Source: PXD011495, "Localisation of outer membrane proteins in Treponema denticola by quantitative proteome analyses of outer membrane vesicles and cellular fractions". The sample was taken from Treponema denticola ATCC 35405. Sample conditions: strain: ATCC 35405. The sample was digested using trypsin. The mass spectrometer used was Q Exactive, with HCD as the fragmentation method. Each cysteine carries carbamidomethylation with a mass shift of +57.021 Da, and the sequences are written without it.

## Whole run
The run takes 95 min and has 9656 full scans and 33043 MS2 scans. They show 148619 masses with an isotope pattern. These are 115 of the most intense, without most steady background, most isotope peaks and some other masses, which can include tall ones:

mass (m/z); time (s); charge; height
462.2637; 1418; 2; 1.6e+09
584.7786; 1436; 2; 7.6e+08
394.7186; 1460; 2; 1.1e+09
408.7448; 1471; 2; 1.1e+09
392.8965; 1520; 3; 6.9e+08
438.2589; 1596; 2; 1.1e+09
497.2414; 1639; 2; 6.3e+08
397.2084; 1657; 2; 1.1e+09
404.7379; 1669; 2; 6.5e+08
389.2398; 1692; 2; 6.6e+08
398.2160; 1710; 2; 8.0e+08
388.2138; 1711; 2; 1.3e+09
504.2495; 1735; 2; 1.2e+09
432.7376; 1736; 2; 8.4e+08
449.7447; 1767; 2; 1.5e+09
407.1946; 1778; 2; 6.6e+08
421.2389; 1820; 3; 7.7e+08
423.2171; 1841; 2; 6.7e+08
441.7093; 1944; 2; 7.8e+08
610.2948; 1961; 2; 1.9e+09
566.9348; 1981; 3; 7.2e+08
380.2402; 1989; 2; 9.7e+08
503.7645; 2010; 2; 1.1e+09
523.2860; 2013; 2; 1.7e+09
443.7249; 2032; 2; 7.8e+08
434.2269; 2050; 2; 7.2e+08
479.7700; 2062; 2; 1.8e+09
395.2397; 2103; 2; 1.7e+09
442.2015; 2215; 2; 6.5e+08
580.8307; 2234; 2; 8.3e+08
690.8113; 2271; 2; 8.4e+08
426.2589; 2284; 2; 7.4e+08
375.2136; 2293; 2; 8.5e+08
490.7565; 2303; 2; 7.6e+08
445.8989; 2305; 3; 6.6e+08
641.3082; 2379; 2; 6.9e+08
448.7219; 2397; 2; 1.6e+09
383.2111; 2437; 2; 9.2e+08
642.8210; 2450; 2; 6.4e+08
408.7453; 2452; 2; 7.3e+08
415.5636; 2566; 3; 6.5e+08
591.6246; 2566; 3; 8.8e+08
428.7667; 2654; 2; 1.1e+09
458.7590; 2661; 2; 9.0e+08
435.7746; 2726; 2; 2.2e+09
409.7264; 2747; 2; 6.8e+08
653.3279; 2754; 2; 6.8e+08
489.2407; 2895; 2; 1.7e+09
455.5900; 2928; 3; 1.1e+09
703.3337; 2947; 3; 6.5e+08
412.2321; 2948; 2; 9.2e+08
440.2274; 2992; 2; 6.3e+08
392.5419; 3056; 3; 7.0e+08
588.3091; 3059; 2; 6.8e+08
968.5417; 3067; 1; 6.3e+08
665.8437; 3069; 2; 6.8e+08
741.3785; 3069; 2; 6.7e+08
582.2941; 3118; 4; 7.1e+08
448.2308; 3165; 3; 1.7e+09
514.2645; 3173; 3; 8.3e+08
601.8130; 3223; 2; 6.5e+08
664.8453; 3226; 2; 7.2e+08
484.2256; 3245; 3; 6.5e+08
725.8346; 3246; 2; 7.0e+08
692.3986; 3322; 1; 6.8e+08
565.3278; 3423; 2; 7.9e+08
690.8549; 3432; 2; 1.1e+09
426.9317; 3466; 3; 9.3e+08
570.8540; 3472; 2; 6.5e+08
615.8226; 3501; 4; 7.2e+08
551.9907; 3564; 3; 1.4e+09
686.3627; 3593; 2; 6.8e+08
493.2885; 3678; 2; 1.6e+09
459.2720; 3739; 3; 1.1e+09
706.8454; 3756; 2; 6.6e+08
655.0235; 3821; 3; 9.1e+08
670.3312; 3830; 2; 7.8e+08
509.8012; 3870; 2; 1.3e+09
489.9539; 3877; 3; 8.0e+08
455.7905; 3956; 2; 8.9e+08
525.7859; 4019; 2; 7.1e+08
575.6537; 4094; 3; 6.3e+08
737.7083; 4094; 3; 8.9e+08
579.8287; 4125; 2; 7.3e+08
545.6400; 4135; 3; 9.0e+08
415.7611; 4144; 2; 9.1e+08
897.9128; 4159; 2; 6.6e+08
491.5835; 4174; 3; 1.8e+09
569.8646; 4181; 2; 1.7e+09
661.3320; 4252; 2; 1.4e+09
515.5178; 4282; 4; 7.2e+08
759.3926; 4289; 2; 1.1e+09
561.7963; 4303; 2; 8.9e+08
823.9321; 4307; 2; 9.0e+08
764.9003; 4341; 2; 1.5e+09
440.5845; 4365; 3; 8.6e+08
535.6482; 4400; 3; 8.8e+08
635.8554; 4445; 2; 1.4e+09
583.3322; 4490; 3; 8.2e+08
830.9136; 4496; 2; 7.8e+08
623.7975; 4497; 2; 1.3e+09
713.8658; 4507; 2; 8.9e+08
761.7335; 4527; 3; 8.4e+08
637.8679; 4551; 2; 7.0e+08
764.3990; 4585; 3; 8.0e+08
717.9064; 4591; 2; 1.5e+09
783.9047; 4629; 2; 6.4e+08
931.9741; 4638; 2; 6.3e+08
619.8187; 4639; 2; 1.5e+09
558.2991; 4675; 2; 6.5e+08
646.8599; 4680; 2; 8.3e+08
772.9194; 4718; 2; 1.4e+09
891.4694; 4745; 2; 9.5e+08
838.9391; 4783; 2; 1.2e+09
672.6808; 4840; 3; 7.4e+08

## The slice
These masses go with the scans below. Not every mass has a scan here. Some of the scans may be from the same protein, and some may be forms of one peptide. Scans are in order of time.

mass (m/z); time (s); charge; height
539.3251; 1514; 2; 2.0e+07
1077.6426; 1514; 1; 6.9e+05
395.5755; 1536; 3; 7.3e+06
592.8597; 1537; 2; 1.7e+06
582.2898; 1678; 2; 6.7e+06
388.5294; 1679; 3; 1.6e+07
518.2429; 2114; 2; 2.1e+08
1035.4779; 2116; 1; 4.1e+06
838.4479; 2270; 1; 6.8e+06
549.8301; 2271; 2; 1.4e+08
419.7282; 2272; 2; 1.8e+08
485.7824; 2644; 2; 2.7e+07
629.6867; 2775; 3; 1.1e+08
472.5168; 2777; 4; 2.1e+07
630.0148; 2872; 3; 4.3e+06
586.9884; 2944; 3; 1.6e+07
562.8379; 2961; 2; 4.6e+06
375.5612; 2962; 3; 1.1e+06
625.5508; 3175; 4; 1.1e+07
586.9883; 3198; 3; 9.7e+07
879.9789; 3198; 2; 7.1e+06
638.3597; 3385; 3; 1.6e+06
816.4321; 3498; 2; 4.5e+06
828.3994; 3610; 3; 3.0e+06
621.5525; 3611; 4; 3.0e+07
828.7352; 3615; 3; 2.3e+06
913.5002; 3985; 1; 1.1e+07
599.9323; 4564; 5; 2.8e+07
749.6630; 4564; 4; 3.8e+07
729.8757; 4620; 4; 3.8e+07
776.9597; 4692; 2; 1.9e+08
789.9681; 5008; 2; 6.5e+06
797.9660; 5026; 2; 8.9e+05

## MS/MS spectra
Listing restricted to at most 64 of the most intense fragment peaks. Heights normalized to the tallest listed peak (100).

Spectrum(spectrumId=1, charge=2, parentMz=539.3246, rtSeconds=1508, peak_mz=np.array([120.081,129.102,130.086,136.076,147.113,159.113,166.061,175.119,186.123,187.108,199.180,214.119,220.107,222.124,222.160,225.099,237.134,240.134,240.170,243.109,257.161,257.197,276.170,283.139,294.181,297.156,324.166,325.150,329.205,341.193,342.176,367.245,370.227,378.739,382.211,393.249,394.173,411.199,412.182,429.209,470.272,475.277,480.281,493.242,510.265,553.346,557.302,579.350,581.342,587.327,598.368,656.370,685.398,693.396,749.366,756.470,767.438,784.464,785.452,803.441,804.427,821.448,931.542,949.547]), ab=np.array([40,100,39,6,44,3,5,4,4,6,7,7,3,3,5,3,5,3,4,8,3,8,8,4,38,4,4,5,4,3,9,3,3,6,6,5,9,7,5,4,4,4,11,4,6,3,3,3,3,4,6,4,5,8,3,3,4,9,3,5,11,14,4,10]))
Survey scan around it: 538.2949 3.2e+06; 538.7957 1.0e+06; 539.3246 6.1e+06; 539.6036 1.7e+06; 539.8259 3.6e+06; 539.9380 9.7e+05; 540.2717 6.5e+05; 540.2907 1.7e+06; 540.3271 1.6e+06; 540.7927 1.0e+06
Top hit: KKQNVSVFK
Estimated probability: 99%
Peak assignments:
129.102  y1-H2O
147.113  y1
120.081  imm. F
130.086  y1-NH3
294.181  y2
821.448  y7
480.281  y4
804.427  y7-NH3
949.547  y8
784.464  b7
342.176  internal QNV
257.197  b2
276.170  y2-H2O
693.396  y6
243.109  internal QN
214.119  internal NV
187.108  internal VS
598.368  b5
803.441  y7-H2O
685.398  b6
393.249  y3
931.542  b8
186.123  internal NV-CO
475.277  y8^2
429.209  internal QNVS
470.272  internal KQNV
767.438  b7-NH3
240.170  b2-NH3
159.113  internal VS-CO
581.342  b5-NH3
579.350  y5
756.470  a7
257.161  internal KQ
367.245  b3-H2O

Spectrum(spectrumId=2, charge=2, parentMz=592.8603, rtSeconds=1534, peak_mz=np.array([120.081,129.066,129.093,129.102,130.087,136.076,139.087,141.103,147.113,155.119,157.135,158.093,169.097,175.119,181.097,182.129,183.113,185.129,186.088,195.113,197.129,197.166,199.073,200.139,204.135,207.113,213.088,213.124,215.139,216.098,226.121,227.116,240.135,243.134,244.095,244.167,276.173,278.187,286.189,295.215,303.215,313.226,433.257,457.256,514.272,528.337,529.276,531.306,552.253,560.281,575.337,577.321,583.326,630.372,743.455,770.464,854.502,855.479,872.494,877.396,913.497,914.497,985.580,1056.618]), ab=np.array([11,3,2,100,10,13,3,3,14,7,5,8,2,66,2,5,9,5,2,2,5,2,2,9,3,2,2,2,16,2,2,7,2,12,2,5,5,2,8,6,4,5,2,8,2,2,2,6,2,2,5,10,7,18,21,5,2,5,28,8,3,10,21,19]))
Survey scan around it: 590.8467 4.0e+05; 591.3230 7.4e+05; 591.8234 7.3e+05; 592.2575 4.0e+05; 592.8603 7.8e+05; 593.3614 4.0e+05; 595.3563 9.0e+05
Top hit: KAIEIVNNKR
Estimated probability: 99%
Peak assignments:
175.119  y1
872.494  y7
743.455  y6
985.580  y8
1056.618  y9
630.372  y5
215.139  internal IE-CO
243.134  internal IE
200.139  b2
183.113  b2-NH3
158.093  y1-NH3
286.189  y2-NH3
531.306  y4
295.215  b3-H2O
855.479  y7-NH3
157.135  internal AI-CO
182.129  b2-H2O
185.129  internal AI
313.226  b3
303.215  y2
514.272  y4-NH3

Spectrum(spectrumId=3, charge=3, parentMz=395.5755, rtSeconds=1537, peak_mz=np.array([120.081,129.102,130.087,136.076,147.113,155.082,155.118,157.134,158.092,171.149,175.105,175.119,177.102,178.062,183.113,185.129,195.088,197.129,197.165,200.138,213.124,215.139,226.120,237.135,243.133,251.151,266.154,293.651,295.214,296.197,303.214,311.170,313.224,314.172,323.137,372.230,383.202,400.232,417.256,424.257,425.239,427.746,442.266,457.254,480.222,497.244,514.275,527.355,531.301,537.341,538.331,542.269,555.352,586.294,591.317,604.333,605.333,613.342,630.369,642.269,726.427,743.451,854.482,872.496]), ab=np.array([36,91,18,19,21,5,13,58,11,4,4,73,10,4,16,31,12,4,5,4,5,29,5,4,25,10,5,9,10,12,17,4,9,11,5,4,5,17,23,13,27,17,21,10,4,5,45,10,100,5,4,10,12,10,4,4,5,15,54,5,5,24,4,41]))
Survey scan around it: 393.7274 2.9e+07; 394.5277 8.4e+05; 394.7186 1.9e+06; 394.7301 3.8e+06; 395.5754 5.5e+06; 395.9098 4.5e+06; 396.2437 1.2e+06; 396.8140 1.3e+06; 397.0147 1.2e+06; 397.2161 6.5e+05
Same neutral mass as scan 2, at another charge and at about the same time. Recurring here: that scan's b2, b3, y1, y2, y4, y5, y6 and y7.
Top hit: KAIEIVNNKR
Estimated probability: 99%
Peak assignments:
531.301  y4
175.119  y1
157.134  internal AI-CO
630.369  y5
514.275  y4-NH3
872.496  y7
185.129  internal AI
215.139  internal IE-CO
425.239  b4-NH3
243.133  internal IE
743.451  y6
417.256  y3
442.266  b4
400.232  y3-NH3
303.214  y2
427.746  y7-H2O^2
183.113  b2-NH3
613.342  y5-NH3
424.257  b4-H2O
296.197  b3-NH3
555.352  b5
158.092  y1-NH3
314.172  internal AIE
295.214  b3-H2O
527.355  a5
313.224  b3
537.341  b5-H2O
726.427  y6-NH3
266.154  y4^2
213.124  b4-NH3^2
372.230  y6^2
854.482  y7-H2O
200.138  b2

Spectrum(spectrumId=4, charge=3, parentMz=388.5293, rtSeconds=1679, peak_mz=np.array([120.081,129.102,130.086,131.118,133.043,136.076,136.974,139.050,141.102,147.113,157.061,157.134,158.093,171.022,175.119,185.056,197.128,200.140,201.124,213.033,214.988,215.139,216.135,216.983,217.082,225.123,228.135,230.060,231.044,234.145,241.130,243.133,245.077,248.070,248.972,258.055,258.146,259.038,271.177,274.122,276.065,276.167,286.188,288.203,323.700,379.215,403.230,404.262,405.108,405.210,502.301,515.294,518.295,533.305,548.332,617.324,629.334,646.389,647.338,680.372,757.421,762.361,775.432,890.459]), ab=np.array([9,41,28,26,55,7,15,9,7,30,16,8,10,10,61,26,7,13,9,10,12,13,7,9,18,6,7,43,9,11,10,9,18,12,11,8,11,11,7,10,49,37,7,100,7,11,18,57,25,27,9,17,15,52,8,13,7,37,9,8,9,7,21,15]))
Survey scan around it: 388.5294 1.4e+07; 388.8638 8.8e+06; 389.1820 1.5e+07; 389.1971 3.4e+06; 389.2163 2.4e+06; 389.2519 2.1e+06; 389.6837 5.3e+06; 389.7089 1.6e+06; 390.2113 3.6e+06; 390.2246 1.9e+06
Top hit: LCDELETRK
Estimated probability: 99%
Peak assignments:
404.262  y3
133.043  imm. C(cam)
533.305  y4
129.102  y1-H2O
646.389  y5
147.113  y1
130.086  y1-NH3
405.108  internal CDE
775.432  y6
515.294  y4-H2O
890.459  y7
379.215  y6-H2O^2
274.122  b2
757.421  y6-H2O
286.188  y2-NH3
323.700  y5^2

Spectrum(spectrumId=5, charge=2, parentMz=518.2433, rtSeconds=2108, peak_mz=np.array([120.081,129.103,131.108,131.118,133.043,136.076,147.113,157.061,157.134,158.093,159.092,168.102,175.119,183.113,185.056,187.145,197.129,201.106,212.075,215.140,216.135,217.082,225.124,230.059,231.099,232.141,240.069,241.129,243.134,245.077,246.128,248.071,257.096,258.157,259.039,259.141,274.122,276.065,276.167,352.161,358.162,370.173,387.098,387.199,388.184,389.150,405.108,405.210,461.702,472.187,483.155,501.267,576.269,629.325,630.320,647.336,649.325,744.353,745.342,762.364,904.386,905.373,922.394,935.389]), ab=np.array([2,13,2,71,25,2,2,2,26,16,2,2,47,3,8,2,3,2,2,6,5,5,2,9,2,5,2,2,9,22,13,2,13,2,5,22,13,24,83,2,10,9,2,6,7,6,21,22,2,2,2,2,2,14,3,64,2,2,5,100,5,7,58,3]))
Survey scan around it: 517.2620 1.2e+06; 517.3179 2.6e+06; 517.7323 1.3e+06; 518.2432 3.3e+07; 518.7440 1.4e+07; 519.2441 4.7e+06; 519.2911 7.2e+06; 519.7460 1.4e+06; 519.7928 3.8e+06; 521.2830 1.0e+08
Relative to scan 4, this peptide measures about 128.09 Da lighter. The peaks in common include scan 4's b2. Moved by the same mass: scan 4's y3 to 276.167 (y2 here), y4 to 405.210 (y3 here), y6 to 647.336 (y5 here), y7 to 762.364 (y6 here).
Top hit: LCDELETR
Estimated probability: 99%
Peak assignments:
762.364  y6
276.167  y2
647.336  y5
922.394  y7
175.119  y1
133.043  imm. C(cam)
276.065  internal CD
405.210  y3
259.141  y2-NH3
245.077  internal DE
405.108  internal CDE
158.093  y1-NH3
629.325  y5-H2O
274.122  b2
246.128  a2
358.162  internal DEL
243.134  internal EL
905.373  y7-NH3
388.184  y3-NH3
389.150  b3
387.199  y3-H2O
215.140  internal EL-CO
745.342  y6-NH3
217.082  internal DE-CO
904.386  y7-H2O
744.353  y6-H2O
461.702  y7^2
225.124  internal EL-H2O
248.071  internal CD-CO
231.099  internal ET
387.098  internal CDE-H2O
258.157  y2-H2O
501.267  y4-NH3

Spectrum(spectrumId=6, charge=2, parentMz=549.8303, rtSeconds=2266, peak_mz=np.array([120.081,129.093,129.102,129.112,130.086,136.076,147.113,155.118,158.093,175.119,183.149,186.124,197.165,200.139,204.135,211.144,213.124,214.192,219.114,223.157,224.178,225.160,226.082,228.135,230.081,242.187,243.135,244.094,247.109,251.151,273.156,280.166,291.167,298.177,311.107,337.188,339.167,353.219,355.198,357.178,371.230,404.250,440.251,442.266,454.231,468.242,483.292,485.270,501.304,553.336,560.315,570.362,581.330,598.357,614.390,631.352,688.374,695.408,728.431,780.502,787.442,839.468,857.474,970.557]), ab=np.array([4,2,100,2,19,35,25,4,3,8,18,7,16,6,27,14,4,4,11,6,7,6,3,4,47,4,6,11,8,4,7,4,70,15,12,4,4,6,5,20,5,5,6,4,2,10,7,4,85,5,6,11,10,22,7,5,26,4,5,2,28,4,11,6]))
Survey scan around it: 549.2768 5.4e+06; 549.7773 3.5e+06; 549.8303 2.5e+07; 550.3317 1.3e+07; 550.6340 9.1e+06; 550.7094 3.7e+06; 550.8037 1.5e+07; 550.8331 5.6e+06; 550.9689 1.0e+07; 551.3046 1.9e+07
Top hit: KLENIPISGK
Estimated probability: 99%
Peak assignments:
129.102  y1-H2O
501.304  y5
291.167  y3
204.135  y2
147.113  y1
598.357  b5
357.178  internal LEN
130.086  y1-NH3
183.149  internal IP-CO
298.177  internal PIS
211.144  internal IP
857.474  y8
570.362  a5
244.094  internal EN
468.242  b4-NH3
581.330  b5-NH3
224.178  b2-H2O
273.156  y3-H2O
186.124  y2-H2O
483.292  y5-H2O
614.390  y6
970.557  y9
225.160  b2-NH3
200.139  internal NI-CO
353.219  b3-H2O
243.135  internal LE
728.431  y7
371.230  b3
355.198  internal PISG
404.250  y4
242.187  b2
695.408  b6
839.468  y8-H2O
280.166  internal PIS-H2O
214.192  a2
228.135  internal NI
339.167  internal LEN-H2O
485.270  b4
226.082  internal EN-H2O
454.231  internal ENIP

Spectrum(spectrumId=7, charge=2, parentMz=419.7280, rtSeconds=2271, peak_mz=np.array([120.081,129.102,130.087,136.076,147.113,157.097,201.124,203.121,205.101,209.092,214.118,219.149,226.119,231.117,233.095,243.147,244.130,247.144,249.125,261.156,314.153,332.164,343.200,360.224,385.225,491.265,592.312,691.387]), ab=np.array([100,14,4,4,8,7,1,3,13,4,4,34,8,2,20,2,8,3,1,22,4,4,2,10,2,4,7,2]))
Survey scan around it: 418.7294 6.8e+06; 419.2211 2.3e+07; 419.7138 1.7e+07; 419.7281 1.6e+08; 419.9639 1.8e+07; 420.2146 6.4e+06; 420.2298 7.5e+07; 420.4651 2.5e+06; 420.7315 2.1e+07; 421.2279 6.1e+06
Top hit: FVTMVNK
Estimated probability: 99%
Peak assignments:
120.081  imm. F
219.149  a2
261.156  y2
233.095  internal TM
129.102  y1-H2O
205.101  internal TM-CO
360.224  y3
147.113  y1
244.130  y2-NH3
592.312  y5
130.087  y1-NH3
332.164  internal VTM
491.265  y4
214.118  internal VN
314.153  internal VTM-H2O
247.144  b2
203.121  internal MV-CO
231.117  internal MV
243.147  y2-H2O
691.387  y6
343.200  y3-NH3
201.124  internal VT

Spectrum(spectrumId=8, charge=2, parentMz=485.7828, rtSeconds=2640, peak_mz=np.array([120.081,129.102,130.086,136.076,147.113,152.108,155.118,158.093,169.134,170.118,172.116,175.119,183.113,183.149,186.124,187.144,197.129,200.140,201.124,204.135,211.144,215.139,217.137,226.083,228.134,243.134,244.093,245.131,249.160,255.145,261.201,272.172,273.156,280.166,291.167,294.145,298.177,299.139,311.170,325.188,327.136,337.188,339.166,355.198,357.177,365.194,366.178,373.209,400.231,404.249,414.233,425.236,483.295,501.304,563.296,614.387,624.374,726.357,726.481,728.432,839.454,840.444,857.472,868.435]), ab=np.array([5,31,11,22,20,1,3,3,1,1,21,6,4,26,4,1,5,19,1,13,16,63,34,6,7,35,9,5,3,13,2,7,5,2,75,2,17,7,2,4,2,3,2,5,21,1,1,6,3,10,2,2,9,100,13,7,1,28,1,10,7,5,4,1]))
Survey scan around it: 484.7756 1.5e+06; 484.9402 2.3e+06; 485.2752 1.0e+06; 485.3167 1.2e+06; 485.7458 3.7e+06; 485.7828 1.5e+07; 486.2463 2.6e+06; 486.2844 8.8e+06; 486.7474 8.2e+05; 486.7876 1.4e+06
Relative to scan 6, this peptide measures about 128.09 Da lighter. Shared peaks include scan 6's y1, y2, y3, y4, y5, y6, y7 and y8. Moved by the same mass: scan 6's b3 to 243.134 (b2 here), b4 to 357.177 (b3 here).
Top hit: LENIPISGK
Estimated probability: 99%
Peak assignments:
501.304  y5
291.167  y3
215.139  a2
243.134  b2
129.102  y1-H2O
183.149  internal IP-CO
357.177  b3
147.113  y1
200.140  internal NI-CO
298.177  internal PIS
211.144  internal IP
204.135  y2
130.086  y1-NH3
404.249  y4
728.432  y7
244.093  internal EN
483.295  y5-H2O
228.134  internal NI
614.387  y6
226.083  internal EN-H2O
840.444  y8-NH3
273.156  y3-H2O
355.198  internal PISG
183.113  internal IS-H2O
325.188  internal NIP
186.124  y2-H2O
857.472  y8
280.166  internal PIS-H2O
339.166  b3-H2O
201.124  internal IS

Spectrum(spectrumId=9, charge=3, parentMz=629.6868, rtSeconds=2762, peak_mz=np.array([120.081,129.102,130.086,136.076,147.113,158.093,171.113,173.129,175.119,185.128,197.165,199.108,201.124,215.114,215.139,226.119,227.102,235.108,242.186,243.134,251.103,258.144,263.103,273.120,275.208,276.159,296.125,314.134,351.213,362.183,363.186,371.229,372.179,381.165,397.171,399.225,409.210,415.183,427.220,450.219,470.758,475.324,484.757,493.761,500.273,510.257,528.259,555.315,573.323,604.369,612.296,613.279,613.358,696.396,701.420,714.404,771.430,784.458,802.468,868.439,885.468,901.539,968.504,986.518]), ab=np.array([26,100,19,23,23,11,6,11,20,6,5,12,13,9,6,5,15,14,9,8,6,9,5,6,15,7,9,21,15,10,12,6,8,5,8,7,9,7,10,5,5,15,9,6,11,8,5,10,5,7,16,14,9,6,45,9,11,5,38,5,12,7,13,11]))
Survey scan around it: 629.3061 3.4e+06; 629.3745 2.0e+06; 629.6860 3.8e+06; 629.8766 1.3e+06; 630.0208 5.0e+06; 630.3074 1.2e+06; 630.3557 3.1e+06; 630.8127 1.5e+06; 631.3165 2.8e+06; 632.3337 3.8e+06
Top hit: KLEELTGNTVTPESLKK
Estimated probability: 99%
Peak assignments:
129.102  y1-H2O
701.420  y6
802.468  y7
147.113  y1
314.134  internal PES
130.086  y1-NH3
475.324  y4
275.208  y2
351.213  y6^2
968.504  b9-H2O
885.468  b8
771.430  b7
986.518  b9
500.273  b4
555.315  internal PESLK
427.220  internal VTPE
484.757  b9-H2O^2
714.404  b6
242.186  b2
613.358  b5
296.125  internal PES-H2O
372.179  internal LEE
415.183  internal TPES
399.225  internal TVTP
901.539  y8
604.369  y5
273.120  internal TGN
493.761  b9^2
371.229  b3
696.396  b6-H2O
784.458  y7-H2O
868.439  b8-NH3

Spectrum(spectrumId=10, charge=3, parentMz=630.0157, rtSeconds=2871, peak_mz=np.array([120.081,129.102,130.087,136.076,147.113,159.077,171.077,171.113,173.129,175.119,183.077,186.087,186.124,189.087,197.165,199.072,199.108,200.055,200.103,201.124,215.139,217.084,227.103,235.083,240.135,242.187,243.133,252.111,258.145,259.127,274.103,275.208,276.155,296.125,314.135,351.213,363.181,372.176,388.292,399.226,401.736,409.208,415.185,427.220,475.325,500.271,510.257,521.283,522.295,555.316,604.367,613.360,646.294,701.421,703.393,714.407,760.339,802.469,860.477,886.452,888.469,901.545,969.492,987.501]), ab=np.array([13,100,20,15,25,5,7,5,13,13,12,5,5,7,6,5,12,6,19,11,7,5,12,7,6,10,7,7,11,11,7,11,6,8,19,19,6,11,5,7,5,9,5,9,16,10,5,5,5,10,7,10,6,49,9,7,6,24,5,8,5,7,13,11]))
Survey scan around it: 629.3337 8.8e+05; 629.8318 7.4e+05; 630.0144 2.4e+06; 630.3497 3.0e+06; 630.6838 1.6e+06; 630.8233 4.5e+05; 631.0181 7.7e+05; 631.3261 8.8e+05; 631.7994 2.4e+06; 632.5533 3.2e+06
Against scan 9, the neutral mass is about 0.99 Da heavier. Shared peaks include scan 9's y1, y2, y4, y5, y6, y6^2, y7 and y8. Moved by the same mass: that scan's b8 to 886.452, b9 to 987.501.
Top hit: KLEELTGN[Deamidated]TVTPESLKK
Estimated probability: 95%
Peak assignments:
129.102  y1-H2O
701.421  y6
147.113  y1
802.469  y7
130.087  y1-NH3
314.135  internal PES
351.213  y6^2
475.325  y4
969.492  b9-H2O
275.208  y2
987.501  b9
372.176  internal LEE
613.360  b5
500.271  b4
555.316  internal PESLK
242.187  b2
427.220  internal VTPE
886.452  b8
296.125  internal PES-H2O
604.367  y5
714.407  b6
274.103  internal TGN[Deamidated]
399.226  internal TVTP
901.545  y8
401.736  y7^2
415.185  internal TPES
388.292  y3

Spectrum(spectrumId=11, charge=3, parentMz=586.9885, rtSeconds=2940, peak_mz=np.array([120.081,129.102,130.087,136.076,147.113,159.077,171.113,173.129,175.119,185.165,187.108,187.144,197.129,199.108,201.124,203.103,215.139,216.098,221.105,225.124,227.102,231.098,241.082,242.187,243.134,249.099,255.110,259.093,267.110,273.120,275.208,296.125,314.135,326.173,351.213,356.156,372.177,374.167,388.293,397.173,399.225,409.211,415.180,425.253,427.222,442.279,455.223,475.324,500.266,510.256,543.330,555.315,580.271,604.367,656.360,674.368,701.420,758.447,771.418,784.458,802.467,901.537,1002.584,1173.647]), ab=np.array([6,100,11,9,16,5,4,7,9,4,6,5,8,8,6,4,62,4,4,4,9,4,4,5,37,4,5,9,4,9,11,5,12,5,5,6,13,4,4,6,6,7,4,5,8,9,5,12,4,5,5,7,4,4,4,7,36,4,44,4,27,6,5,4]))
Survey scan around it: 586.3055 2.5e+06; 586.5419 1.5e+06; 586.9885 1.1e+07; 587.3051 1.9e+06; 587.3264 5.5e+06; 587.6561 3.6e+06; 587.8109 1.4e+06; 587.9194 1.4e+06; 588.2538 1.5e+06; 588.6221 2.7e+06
Compared with scan 9, the neutral mass is about 128.09 Da lighter. Shared peaks include scan 9's y1, y2, y4, y5, y6, y6^2, y7 and y8. Moved by the same mass: that scan's b3 to 243.134 (b2 here), b4 to 372.177 (b3 here).
Top hit: LEELTGNTVTPESLKK
Estimated probability: 99%
Peak assignments:
129.102  y1-H2O
215.139  a2
243.134  b2
701.420  y6
802.467  y7
147.113  y1
372.177  b3
314.135  internal PES
475.324  y4
130.087  y1-NH3
275.208  y2
273.120  internal TGN
427.222  internal VTPE
555.315  internal PESLK
901.537  y8
399.225  internal TVTP
296.125  internal PES-H2O
255.110  internal TGN-H2O
351.213  y6^2
1002.584  y9
374.167  internal TGNT
415.180  internal TPES
225.124  b2-H2O
604.367  y5
1173.647  y11
784.458  y7-H2O
388.293  y3

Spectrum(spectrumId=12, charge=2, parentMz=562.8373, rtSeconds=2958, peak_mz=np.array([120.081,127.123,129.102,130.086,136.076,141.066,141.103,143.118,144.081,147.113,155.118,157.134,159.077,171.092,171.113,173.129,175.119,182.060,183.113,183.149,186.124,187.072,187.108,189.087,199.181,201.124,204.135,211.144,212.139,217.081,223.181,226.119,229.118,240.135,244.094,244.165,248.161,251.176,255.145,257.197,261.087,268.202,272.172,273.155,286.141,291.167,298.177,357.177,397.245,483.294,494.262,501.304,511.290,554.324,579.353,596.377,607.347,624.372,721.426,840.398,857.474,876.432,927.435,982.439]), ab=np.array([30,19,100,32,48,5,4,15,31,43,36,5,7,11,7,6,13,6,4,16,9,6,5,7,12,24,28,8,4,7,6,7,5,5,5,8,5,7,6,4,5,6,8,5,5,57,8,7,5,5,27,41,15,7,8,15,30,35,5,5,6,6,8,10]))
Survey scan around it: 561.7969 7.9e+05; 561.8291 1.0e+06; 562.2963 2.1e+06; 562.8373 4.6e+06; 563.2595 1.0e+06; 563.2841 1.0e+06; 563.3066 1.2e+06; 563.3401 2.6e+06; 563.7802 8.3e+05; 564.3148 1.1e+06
Compared with scan 6, the neutral mass is about 26.01 Da heavier. Recurring here: that scan's y1, y2, y3, y5 and y8. Moved by the same mass: scan 6's b2 to 268.202, b3 to 397.245, b4 to 511.290, b5 to 624.372, b6 to 721.426.
Top hit: [Delta:H(2)C(2)]-KLENIPISGK
Estimated probability: 90%
Peak assignments:
129.102  y1-H2O
291.167  y3
147.113  y1
501.304  y5
155.118  b1
624.372  b5
130.086  y1-NH3
607.347  b5-NH3
204.135  y2
494.262  b4-NH3
201.124  internal IS
127.123  a1
183.149  internal IP-CO
596.377  y6-H2O
511.290  b4
186.124  y2-H2O
298.177  internal PIS
211.144  internal IP
554.324  prec-NH3^2
357.177  internal LEN
251.176  b2-NH3
857.474  y8
173.129  internal IS-CO
268.202  b2
483.294  y5-H2O
397.245  b3
187.108  y2-NH3
721.426  b6
244.094  internal EN
273.155  y3-H2O
183.113  internal IS-H2O

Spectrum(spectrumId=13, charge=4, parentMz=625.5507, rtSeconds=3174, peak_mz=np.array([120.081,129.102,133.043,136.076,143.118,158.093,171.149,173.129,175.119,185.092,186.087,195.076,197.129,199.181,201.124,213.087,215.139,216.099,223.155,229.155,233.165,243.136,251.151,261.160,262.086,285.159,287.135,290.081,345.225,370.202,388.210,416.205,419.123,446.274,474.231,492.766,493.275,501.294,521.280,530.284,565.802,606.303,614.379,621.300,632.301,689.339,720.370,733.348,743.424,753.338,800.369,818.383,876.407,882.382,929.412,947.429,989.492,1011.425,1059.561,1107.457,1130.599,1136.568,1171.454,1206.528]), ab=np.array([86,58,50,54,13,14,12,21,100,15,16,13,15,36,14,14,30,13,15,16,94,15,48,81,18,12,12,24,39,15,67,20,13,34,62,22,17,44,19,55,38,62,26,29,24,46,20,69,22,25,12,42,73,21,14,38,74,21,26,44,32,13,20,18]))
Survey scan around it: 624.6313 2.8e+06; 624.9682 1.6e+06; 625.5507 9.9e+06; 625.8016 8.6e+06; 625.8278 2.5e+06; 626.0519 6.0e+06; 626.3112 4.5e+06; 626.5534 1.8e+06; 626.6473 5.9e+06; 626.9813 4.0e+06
Top hit: IHHIIETTGGAVVCEEM[Oxidation]CTGIR
Estimated probability: 99%
Peak assignments:
175.119  y1
388.210  b3
606.303  y5
530.284  b10^2
133.043  imm. C(cam)
251.151  b2
689.339  y6-CH4SO
501.294  b4
1107.457  y9-CH4SO
818.383  y7-CH4SO
345.225  y3
565.802  b11^2
947.429  y8-CH4SO
446.274  y4
1130.599  b11
621.300  prec-NH3^4
614.379  b5
1059.561  b10
753.338  y6
743.424  b6
492.766  b9-H2O^2
1011.425  y8
882.382  y7
1171.454  y9
521.280  b10-H2O^2
1206.528  y10-CH4SO
493.275  internal HIIE
186.087  internal GGA
370.202  b3-H2O
223.155  a2
158.093  y1-NH3
216.099  internal TGG
419.123  internal CEE
287.135  internal TGGA

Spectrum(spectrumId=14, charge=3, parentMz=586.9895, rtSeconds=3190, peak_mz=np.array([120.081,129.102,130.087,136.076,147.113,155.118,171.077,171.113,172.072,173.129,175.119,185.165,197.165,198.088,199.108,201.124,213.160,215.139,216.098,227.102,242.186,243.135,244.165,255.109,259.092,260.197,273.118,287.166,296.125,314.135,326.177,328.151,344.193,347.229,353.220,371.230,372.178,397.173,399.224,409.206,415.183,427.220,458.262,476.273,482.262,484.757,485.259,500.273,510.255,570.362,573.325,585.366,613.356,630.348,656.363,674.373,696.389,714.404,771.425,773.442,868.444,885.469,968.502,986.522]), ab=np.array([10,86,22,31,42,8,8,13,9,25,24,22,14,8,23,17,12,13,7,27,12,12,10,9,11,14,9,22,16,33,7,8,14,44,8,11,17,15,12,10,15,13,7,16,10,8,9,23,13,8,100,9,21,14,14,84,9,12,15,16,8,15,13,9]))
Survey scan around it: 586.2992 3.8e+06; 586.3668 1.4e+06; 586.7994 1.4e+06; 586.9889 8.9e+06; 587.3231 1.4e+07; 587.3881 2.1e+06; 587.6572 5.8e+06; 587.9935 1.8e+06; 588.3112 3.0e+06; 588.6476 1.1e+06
Relative to scan 9, this peptide measures about 128.09 Da lighter. Shared peaks include scan 9's b3, b4, b5, b6, b7, b8, b9 and y1. Shifted by that mass, divided by the ion's charge: scan 9's y4 to 347.229 (y3 here), y5 to 476.273 (y4 here), y6 to 573.325 (y5 here), y6^2 to 287.166 (y5^2 here), y7 to 674.373 (y6 here).
Top hit: KLEELTGNTVTPESLK
Estimated probability: 99%
Peak assignments:
573.325  y5
129.102  y1-H2O
674.373  y6
347.229  y3
147.113  y1
314.135  internal PES
227.102  internal PE
173.129  internal TV-CO
199.108  internal TP
500.273  b4
130.087  y1-NH3
287.166  y5^2
613.356  b5
201.124  internal TV
372.178  internal LEE
296.125  internal PES-H2O
476.273  y4
773.442  y7
415.183  internal TPES
885.469  b8
771.425  b7
260.197  y2
630.348  y12^2
656.363  y6-H2O
968.502  b9-H2O
171.113  internal TP-CO
427.220  internal VTPE
215.139  internal LT
714.404  b6
243.135  internal LE
399.224  internal TVTP
242.186  b2
259.092  internal EE
371.230  b3
482.262  b4-H2O
696.389  b6-H2O
255.109  internal TGN-H2O
986.522  b9
485.259  internal LEEL
273.118  internal TGN
172.072  internal GN
353.220  b3-H2O
328.151  internal TPE
198.088  internal NT-H2O
484.757  b9-H2O^2
868.444  b8-NH3
216.098  internal NT
458.262  y4-H2O

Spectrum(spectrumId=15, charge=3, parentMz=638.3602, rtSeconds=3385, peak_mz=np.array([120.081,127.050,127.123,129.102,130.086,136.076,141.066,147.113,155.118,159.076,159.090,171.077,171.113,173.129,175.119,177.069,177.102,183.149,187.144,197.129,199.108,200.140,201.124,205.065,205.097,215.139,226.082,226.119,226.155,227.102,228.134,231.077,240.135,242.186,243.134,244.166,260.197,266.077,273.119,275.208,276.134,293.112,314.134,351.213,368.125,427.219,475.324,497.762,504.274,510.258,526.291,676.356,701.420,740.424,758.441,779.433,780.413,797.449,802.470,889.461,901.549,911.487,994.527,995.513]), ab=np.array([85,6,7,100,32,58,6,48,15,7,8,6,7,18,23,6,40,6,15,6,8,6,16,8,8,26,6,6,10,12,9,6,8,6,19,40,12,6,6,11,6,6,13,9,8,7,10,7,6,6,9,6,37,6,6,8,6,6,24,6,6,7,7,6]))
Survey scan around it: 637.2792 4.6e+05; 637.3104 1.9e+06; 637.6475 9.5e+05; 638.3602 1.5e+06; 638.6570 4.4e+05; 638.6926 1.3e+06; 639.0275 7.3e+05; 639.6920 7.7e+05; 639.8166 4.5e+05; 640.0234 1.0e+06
Compared with scan 9, the neutral mass is about 26.02 Da heavier. Recurring here: that scan's y1, y2, y4, y6, y6^2, y7 and y8. Moved by the same mass: that scan's b4 to 526.291, b6 to 740.424, b7 to 797.449, b8 to 911.487.
Top hit: [Delta:H(2)C(2)]-KLEELTGNTVTPESLKK
Estimated probability: 65%
Peak assignments:
129.102  y1-H2O
147.113  y1
701.420  y6
130.086  y1-NH3
802.470  y7
155.118  b1
314.134  internal PES
275.208  y2
475.324  y4
351.213  y6^2
526.291  b4
779.433  b7-H2O
911.487  b8
994.527  b9-H2O
497.762  b9-H2O^2
427.219  internal VTPE
127.123  a1
273.119  internal TGN
740.424  b6
797.449  b7
901.549  y8
780.413  b7-NH3
995.513  b9-NH3

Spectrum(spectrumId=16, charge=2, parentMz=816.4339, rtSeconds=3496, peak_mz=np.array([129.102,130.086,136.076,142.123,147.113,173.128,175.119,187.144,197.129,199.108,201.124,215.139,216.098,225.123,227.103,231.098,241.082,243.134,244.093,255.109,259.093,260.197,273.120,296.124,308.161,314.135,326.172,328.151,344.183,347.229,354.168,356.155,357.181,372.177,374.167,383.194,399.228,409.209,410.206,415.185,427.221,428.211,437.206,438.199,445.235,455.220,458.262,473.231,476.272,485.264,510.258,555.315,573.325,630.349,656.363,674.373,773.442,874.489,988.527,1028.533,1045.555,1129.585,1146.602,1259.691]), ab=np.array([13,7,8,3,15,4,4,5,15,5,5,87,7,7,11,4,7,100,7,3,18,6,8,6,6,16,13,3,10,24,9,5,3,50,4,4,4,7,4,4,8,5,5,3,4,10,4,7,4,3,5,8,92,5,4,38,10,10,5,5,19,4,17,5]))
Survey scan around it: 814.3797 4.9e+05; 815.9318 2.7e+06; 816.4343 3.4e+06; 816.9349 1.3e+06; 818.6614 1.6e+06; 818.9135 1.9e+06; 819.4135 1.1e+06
Top hit: LEELTGNTVTPESLK isolated at M+1
Estimated probability: 99%
Peak assignments:
243.134  b2
573.325  y5
215.139  a2
372.177  b3
674.373  y6
347.229  y3
1045.555  y10
259.093  internal EE
1146.602  y11
314.135  internal PES
147.113  y1
129.102  y1-H2O
227.103  internal PE
773.442  y7
874.489  y8
344.183  a3
354.168  b3-H2O
427.221  internal VTPE
273.120  internal TGN
555.315  y5-H2O
225.123  b2-H2O
130.086  y1-NH3
241.082  internal EE-H2O
216.098  internal NT
296.124  internal PES-H2O
260.197  y2
201.124  internal TV
988.527  y9
199.108  internal TP
630.349  y12^2
1028.533  y10-NH3
1259.691  y12
476.272  y4
656.363  y6-H2O
374.167  internal TGNT
399.228  internal TVTP
415.185  internal TPES
173.128  internal TV-CO
1129.585  y11-NH3
458.262  y4-H2O
231.098  internal EE-CO
255.109  internal TGN-H2O
485.264  b4
328.151  internal TPE

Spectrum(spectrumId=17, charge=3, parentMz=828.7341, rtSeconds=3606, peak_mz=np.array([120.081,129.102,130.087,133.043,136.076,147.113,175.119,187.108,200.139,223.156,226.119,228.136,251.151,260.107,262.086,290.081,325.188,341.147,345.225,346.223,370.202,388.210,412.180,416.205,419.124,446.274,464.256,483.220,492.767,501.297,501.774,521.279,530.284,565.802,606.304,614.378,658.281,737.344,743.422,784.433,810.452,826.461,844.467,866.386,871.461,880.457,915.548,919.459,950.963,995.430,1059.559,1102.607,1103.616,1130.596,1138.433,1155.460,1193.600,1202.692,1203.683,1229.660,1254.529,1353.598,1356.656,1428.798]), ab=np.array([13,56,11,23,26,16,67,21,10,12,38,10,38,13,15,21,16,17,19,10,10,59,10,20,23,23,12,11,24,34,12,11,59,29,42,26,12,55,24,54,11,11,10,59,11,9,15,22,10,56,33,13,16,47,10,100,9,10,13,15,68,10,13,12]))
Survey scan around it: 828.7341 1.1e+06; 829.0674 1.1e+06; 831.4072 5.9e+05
Top hit: IHHIIETTGGAVVCEEMCTGIR isolated at M+1
Estimated probability: 99%
Peak assignments:
1155.460  y9
1254.529  y10
175.119  y1
866.386  y7
530.284  b10^2
388.210  b3
995.430  y8
737.344  y6
1130.596  b11
606.304  y5
251.151  b2
501.297  b4
1059.559  b10
565.802  b11^2
614.378  b5
743.422  b6
492.767  b9-H2O^2
133.043  imm. C(cam)
446.274  y4
419.124  internal CEE
290.081  internal CE
345.225  y3
1103.616  a11 isotope
262.086  internal CT
1229.660  b12
260.107  internal VC
1102.607  a11
464.256  b8-H2O^2
223.156  a2
501.774  b9^2
826.461  b7-H2O
521.279  b10-H2O^2
228.136  internal GAV
1353.598  y11
844.467  b7
370.202  b3-H2O
1138.433  y9-NH3

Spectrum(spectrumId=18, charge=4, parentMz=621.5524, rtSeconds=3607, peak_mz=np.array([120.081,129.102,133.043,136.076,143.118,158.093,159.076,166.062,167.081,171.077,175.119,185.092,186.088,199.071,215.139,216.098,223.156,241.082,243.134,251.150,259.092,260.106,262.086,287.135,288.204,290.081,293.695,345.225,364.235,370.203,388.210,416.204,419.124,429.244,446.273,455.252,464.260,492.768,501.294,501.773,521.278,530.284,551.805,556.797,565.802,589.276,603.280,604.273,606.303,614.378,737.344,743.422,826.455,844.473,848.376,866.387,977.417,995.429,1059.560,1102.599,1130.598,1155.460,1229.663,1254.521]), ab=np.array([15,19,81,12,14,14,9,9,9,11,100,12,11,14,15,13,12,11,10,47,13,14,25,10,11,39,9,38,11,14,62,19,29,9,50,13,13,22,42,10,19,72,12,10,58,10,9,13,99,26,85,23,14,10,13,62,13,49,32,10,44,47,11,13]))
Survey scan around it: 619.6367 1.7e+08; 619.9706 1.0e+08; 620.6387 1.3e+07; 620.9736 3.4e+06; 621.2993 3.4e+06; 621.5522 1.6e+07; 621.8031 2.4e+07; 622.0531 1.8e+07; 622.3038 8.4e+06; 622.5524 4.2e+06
Against scan 13, this peptide measures about 15.99 Da lighter. Recurring here: that scan's b10, b10^2, b11, b11^2, y1, y3, y4 and y5. Shifted by that mass: that scan's y6 to 737.344, y7 to 866.387, y8 to 995.429, y9 to 1155.460.
Top hit: IHHIIETTGGAVVCEEMCTGIR
Estimated probability: 99%
Peak assignments:
175.119  y1
606.303  y5
737.344  y6
133.043  imm. C(cam)
530.284  b10^2
866.387  y7
388.210  b3
565.802  b11^2
446.273  y4
995.429  y8
251.150  b2
1155.460  y9
1130.598  b11
501.294  b4
290.081  internal CE
345.225  y3
1059.560  b10
419.124  internal CEE
614.378  b5
262.086  internal CT
743.422  b6
492.768  b9-H2O^2
521.278  b10-H2O^2
215.139  internal IE-CO
158.093  y1-NH3
260.106  internal VC
370.203  b3-H2O
826.455  b7-H2O
848.376  y7-H2O
216.098  internal TGG
464.260  b8-H2O^2
977.417  y8-H2O
1254.521  y10
259.092  internal EE
223.156  a2
241.082  internal EE-H2O
288.204  y2
364.235  internal HII
186.088  internal GGA
1229.663  b12
243.134  internal IE
501.773  b9^2
287.135  internal TGGA
556.797  b11-H2O^2
589.276  y5-NH3
844.473  b7
1102.599  a11
159.076  internal TG
429.244  y4-NH3

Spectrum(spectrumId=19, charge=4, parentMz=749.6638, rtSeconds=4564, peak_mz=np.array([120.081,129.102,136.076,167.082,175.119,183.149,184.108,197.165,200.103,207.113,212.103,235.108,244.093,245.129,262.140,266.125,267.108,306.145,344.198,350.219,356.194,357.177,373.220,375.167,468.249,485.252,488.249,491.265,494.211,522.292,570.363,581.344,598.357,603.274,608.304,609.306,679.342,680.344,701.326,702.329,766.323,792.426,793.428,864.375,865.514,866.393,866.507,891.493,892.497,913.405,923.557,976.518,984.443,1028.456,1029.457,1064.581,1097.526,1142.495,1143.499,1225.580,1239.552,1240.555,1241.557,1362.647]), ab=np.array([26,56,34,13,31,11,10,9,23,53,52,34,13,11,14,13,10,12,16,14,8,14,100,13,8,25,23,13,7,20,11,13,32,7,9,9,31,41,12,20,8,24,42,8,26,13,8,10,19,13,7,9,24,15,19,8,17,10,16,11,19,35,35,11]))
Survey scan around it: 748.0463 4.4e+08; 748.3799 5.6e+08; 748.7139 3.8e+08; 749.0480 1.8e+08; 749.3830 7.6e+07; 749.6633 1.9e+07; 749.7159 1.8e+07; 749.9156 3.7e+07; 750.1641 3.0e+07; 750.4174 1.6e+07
Top hit: KLENIPISGKDVLLIHQIAFYDDPTR
Estimated probability: 90%
Peak assignments:
373.220  y3
136.076  imm. Y
598.357  b5
175.119  y1
120.081  imm. F
984.443  y8
488.249  y4
1097.526  y9
357.177  internal LEN
913.405  y7
1362.647  y11
1225.580  y10
570.363  a5
356.194  y3-NH3
468.249  b4-NH3
603.274  y5

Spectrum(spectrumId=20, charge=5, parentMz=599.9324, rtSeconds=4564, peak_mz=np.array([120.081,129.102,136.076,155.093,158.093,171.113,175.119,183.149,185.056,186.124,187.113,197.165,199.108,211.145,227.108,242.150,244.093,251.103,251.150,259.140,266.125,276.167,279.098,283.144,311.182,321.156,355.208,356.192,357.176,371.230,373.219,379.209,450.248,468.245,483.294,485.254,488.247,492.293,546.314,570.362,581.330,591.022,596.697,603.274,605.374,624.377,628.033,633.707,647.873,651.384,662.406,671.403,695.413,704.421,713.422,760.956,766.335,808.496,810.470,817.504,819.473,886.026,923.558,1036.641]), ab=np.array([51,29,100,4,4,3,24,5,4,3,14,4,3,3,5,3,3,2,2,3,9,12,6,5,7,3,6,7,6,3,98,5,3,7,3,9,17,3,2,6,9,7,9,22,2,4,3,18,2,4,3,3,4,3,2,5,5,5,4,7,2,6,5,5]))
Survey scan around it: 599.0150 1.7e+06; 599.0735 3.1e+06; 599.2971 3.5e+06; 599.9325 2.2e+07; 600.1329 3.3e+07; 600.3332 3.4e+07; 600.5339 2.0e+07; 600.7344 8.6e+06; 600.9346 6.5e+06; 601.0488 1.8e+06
The same neutral mass as scan 19, in a different charge state and at about the same time. Recurring here: scan 19's y1, y3, y4 and y5.
Top hit: KLENIPISGKDVLLIHQIAFYDDPTR
Estimated probability: 99%
Peak assignments:
136.076  imm. Y
373.219  y3
120.081  imm. F
175.119  y1
603.274  y5
633.707  b17^3
488.247  y4
187.113  y3^2
276.167  y2
266.125  internal HQ
581.330  b5-NH3
591.022  b16^3
468.245  b4-NH3
356.192  y3-NH3
817.504  b15^2
357.176  internal LEN
355.208  y3-H2O
279.098  internal YD
886.026  b16^2
766.335  y6
183.149  internal IP-CO
808.496  b7
760.956  b14^2
379.209  internal IHQ
695.413  b6
158.093  y1-NH3
199.108  internal PT
671.403  b18^3
259.140  y2-NH3
244.093  internal EN
704.421  b13^2
492.293  internal LIHQ
450.248  internal HQIA
483.294  internal PISGK
211.145  internal IP
371.230  b3
186.124  internal GK
171.113  internal PT-CO
242.150  internal QI
251.150  internal IH
647.873  b12^2
251.103  internal YD-CO

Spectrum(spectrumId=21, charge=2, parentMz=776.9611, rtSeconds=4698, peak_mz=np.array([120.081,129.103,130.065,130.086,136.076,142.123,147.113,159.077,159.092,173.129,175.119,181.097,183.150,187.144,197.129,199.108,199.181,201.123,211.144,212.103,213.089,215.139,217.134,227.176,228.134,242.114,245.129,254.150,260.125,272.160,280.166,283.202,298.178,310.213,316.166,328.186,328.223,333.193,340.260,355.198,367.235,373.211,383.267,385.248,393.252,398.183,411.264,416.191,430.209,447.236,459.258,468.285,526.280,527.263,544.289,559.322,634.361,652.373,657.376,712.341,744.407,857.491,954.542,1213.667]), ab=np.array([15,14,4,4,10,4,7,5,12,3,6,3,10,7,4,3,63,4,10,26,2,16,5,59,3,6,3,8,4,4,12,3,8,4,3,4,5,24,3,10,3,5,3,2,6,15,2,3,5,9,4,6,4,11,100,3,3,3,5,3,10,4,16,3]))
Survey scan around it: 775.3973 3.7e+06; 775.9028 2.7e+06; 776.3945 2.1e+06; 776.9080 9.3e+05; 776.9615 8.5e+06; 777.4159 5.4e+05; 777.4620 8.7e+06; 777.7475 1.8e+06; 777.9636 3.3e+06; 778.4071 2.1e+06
Top hit: ILLTGTPLSIPNWK
Estimated probability: 99%
Peak assignments:
544.289  y4
199.181  a2
227.176  b2
212.103  internal PN
333.193  y2
954.542  y8
215.139  internal LT
398.183  internal PNW
129.103  y1-H2O
159.092  imm. W
280.166  internal PLS-H2O
527.263  y4-NH3
183.150  internal PL-CO
211.144  internal PL
744.407  y6
447.236  y3
298.178  internal PLS
254.150  internal LTG-H2O
187.144  internal LT-CO
147.113  y1
242.114  internal TGT-H2O
657.376  y5
430.209  y3-NH3
159.077  internal TG
373.211  internal LTGT
328.223  internal LLT
130.086  y1-NH3
272.160  internal LTG
526.280  y4-H2O
201.123  internal LS
310.213  internal LLT-H2O
197.129  internal LT-H2O
857.491  y7
260.125  internal TGT
1213.667  y11
173.129  internal LS-CO
340.260  b3
316.166  y2-NH3
181.097  internal TP-H2O
199.108  internal TP
411.264  internal PLSI
385.248  internal LLTG

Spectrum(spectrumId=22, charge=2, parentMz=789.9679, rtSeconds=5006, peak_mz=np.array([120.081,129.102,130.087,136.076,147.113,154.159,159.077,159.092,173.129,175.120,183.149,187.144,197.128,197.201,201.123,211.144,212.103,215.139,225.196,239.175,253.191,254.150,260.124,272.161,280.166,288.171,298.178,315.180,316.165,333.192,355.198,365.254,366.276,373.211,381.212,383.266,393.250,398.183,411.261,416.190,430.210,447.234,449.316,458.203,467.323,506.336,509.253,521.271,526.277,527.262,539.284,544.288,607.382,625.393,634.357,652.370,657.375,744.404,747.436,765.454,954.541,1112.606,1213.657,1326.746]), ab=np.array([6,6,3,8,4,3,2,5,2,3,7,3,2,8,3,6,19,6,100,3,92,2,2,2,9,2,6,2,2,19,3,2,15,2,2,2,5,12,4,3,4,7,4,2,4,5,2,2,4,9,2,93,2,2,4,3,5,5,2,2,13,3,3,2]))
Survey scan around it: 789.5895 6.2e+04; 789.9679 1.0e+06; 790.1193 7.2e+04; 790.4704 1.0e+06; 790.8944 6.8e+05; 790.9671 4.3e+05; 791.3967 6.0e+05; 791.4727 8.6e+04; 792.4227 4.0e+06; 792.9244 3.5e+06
Compared with scan 21, this peptide measures about 26.01 Da heavier. Shared peaks include scan 21's y1, y2, y3, y4, y5, y6, y8 and y11. Moved by the same mass: that scan's b2 to 253.191, b3 to 366.276.
Top hit: [Delta:H(2)C(2)]-ILLTGTPLSIPNWK
Estimated probability: 90%
Peak assignments:
225.196  a2
544.288  y4
253.191  b2
212.103  internal PN
333.192  y2
366.276  b3
954.541  y8
398.183  internal PNW
280.166  internal PLS-H2O
527.262  y4-NH3
447.234  y3
183.149  internal PL-CO
298.178  internal PLS
211.144  internal PL
129.102  y1-H2O
215.139  internal LT
744.404  y6
506.336  b5-H2O
159.092  imm. W
657.375  y5
449.316  b4-H2O
526.277  y4-H2O
147.113  y1
430.210  y3-NH3
467.323  b4
411.261  internal PLSI
130.087  y1-NH3
201.123  internal LS
187.144  internal LT-CO
1112.606  y10
1213.657  y11
373.211  internal LTGT
1326.746  y12
254.150  internal LTG-H2O
315.180  y2-H2O
316.165  y2-NH3
607.382  b6-H2O
197.128  internal LT-H2O
272.161  internal LTG
173.129  internal LS-CO
625.393  b6
159.077  internal TG
260.124  internal TGT

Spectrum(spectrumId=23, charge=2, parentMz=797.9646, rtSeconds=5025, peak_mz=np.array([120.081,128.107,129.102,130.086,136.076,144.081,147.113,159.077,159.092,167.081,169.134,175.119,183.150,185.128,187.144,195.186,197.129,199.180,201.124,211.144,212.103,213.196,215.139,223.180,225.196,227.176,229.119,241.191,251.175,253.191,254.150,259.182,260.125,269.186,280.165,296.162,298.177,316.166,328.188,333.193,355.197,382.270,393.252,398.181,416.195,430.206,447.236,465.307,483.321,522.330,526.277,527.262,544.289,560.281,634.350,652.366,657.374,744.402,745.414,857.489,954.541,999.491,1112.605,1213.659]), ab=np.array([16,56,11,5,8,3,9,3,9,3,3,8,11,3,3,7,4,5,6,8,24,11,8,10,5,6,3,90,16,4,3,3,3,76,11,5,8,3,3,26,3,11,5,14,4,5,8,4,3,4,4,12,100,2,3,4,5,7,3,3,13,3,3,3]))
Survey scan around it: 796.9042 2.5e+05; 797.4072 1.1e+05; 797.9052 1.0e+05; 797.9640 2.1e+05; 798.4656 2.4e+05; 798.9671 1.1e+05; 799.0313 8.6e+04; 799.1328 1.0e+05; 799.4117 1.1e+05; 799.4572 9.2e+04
Compared with scan 21, the neutral mass is about 42.01 Da heavier. Shared peaks include scan 21's y2, y3, y4, y5, y6, y7, y8 and y11. Shifted by that mass: that scan's b2 to 269.186, b3 to 382.270.
Top hit: [Acetyl]-ILLTGTPLSIPNWK
Estimated probability: 90%
Peak assignments:
544.289  y4
241.191  a2
269.186  b2
128.107  a1
333.193  y2
212.103  internal PN
251.175  b2-H2O
398.181  internal PNW
954.541  y8
527.262  y4-NH3
280.165  internal PLS-H2O
382.270  b3
129.102  y1-H2O
183.150  internal PL-CO
147.113  y1
159.092  imm. W
211.144  internal PL
298.177  internal PLS
215.139  internal LT
447.236  y3
744.402  y6
201.124  internal LS
227.176  internal LL
430.206  y3-NH3
657.374  y5
199.180  internal LL-CO
130.086  y1-NH3
526.277  y4-H2O
522.330  b5-H2O
465.307  b4-H2O
197.129  internal LT-H2O
187.144  internal LT-CO
1112.605  y10
1213.659  y11
159.077  internal TG
260.125  internal TGT
316.166  y2-NH3
857.489  y7
483.321  b4

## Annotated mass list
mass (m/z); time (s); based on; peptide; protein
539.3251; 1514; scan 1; KKQNVSVFK; (R)-2-hydroxyglutaryl-CoA dehydratase, beta subunit, putative (Q73QQ4)
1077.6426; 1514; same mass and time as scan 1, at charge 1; KKQNVSVFK; (R)-2-hydroxyglutaryl-CoA dehydratase, beta subunit, putative (Q73QQ4)
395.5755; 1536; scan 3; KAIEIVNNKR; (R)-2-hydroxyglutaryl-CoA dehydratase, beta subunit, putative (Q73QQ4)
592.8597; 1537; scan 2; KAIEIVNNKR; (R)-2-hydroxyglutaryl-CoA dehydratase, beta subunit, putative (Q73QQ4)
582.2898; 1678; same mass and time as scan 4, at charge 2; LCDELETRK; (R)-2-hydroxyglutaryl-CoA dehydratase, beta subunit, putative (Q73QQ4)
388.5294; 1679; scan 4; LCDELETRK; (R)-2-hydroxyglutaryl-CoA dehydratase, beta subunit, putative (Q73QQ4)
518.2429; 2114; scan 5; LCDELETR; (R)-2-hydroxyglutaryl-CoA dehydratase, beta subunit, putative (Q73QQ4)
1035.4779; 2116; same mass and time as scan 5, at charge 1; LCDELETR; (R)-2-hydroxyglutaryl-CoA dehydratase, beta subunit, putative (Q73QQ4)
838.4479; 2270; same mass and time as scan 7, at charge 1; FVTMVNK; (R)-2-hydroxyglutaryl-CoA dehydratase, beta subunit, putative (Q73QQ4)
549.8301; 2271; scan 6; KLENIPISGK; (R)-2-hydroxyglutaryl-CoA dehydratase, beta subunit, putative (Q73QQ4)
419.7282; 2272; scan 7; FVTMVNK; (R)-2-hydroxyglutaryl-CoA dehydratase, beta subunit, putative (Q73QQ4)
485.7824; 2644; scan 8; LENIPISGK; (R)-2-hydroxyglutaryl-CoA dehydratase, beta subunit, putative (Q73QQ4)
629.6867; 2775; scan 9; KLEELTGNTVTPESLKK; (R)-2-hydroxyglutaryl-CoA dehydratase, beta subunit, putative (Q73QQ4)
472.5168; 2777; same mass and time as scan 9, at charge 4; KLEELTGNTVTPESLKK; (R)-2-hydroxyglutaryl-CoA dehydratase, beta subunit, putative (Q73QQ4)
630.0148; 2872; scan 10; KLEELTGN[Deamidated]TVTPESLKK; (R)-2-hydroxyglutaryl-CoA dehydratase, beta subunit, putative (Q73QQ4)
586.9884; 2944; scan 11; LEELTGNTVTPESLKK; (R)-2-hydroxyglutaryl-CoA dehydratase, beta subunit, putative (Q73QQ4)
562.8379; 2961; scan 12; [Delta:H(2)C(2)]-KLENIPISGK; (R)-2-hydroxyglutaryl-CoA dehydratase, beta subunit, putative (Q73QQ4)
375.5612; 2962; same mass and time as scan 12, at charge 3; [Delta:H(2)C(2)]-KLENIPISGK; (R)-2-hydroxyglutaryl-CoA dehydratase, beta subunit, putative (Q73QQ4)
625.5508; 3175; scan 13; IHHIIETTGGAVVCEEM[Oxidation]CTGIR; (R)-2-hydroxyglutaryl-CoA dehydratase, beta subunit, putative (Q73QQ4)
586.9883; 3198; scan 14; KLEELTGNTVTPESLK; (R)-2-hydroxyglutaryl-CoA dehydratase, beta subunit, putative (Q73QQ4)
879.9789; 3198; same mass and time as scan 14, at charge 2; KLEELTGNTVTPESLK; (R)-2-hydroxyglutaryl-CoA dehydratase, beta subunit, putative (Q73QQ4)
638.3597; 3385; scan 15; [Delta:H(2)C(2)]-KLEELTGNTVTPESLKK (uncertain); (R)-2-hydroxyglutaryl-CoA dehydratase, beta subunit, putative (Q73QQ4), if the peptide is right
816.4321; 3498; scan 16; LEELTGNTVTPESLK isolated at M+1; (R)-2-hydroxyglutaryl-CoA dehydratase, beta subunit, putative (Q73QQ4)
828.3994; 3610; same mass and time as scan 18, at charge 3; IHHIIETTGGAVVCEEMCTGIR; (R)-2-hydroxyglutaryl-CoA dehydratase, beta subunit, putative (Q73QQ4)
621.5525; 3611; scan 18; IHHIIETTGGAVVCEEMCTGIR; (R)-2-hydroxyglutaryl-CoA dehydratase, beta subunit, putative (Q73QQ4)
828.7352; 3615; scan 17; IHHIIETTGGAVVCEEMCTGIR isolated at M+1; (R)-2-hydroxyglutaryl-CoA dehydratase, beta subunit, putative (Q73QQ4)
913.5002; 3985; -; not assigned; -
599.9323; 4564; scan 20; KLENIPISGKDVLLIHQIAFYDDPTR; (R)-2-hydroxyglutaryl-CoA dehydratase, beta subunit, putative (Q73QQ4)
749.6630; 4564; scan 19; KLENIPISGKDVLLIHQIAFYDDPTR; (R)-2-hydroxyglutaryl-CoA dehydratase, beta subunit, putative (Q73QQ4)
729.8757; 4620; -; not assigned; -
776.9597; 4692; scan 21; ILLTGTPLSIPNWK; (R)-2-hydroxyglutaryl-CoA dehydratase, beta subunit, putative (Q73QQ4)
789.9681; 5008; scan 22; [Delta:H(2)C(2)]-ILLTGTPLSIPNWK; (R)-2-hydroxyglutaryl-CoA dehydratase, beta subunit, putative (Q73QQ4)
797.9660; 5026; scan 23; [Acetyl]-ILLTGTPLSIPNWK; (R)-2-hydroxyglutaryl-CoA dehydratase, beta subunit, putative (Q73QQ4)

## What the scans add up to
- Scans 1, 2, 3, 4, 5, 6, 7, 8, 9, 10, 11, 12, 13, 14, 16, 17, 18, 19, 20, 21, 22 and 23: 14 peptides of (R)-2-hydroxyglutaryl-CoA dehydratase, beta subunit, putative (TDE_0389, Q73QQ4). These scans cover residues 175-200, 211-260 and 266-301 of its 412 residues. Scan 15 may belong here too.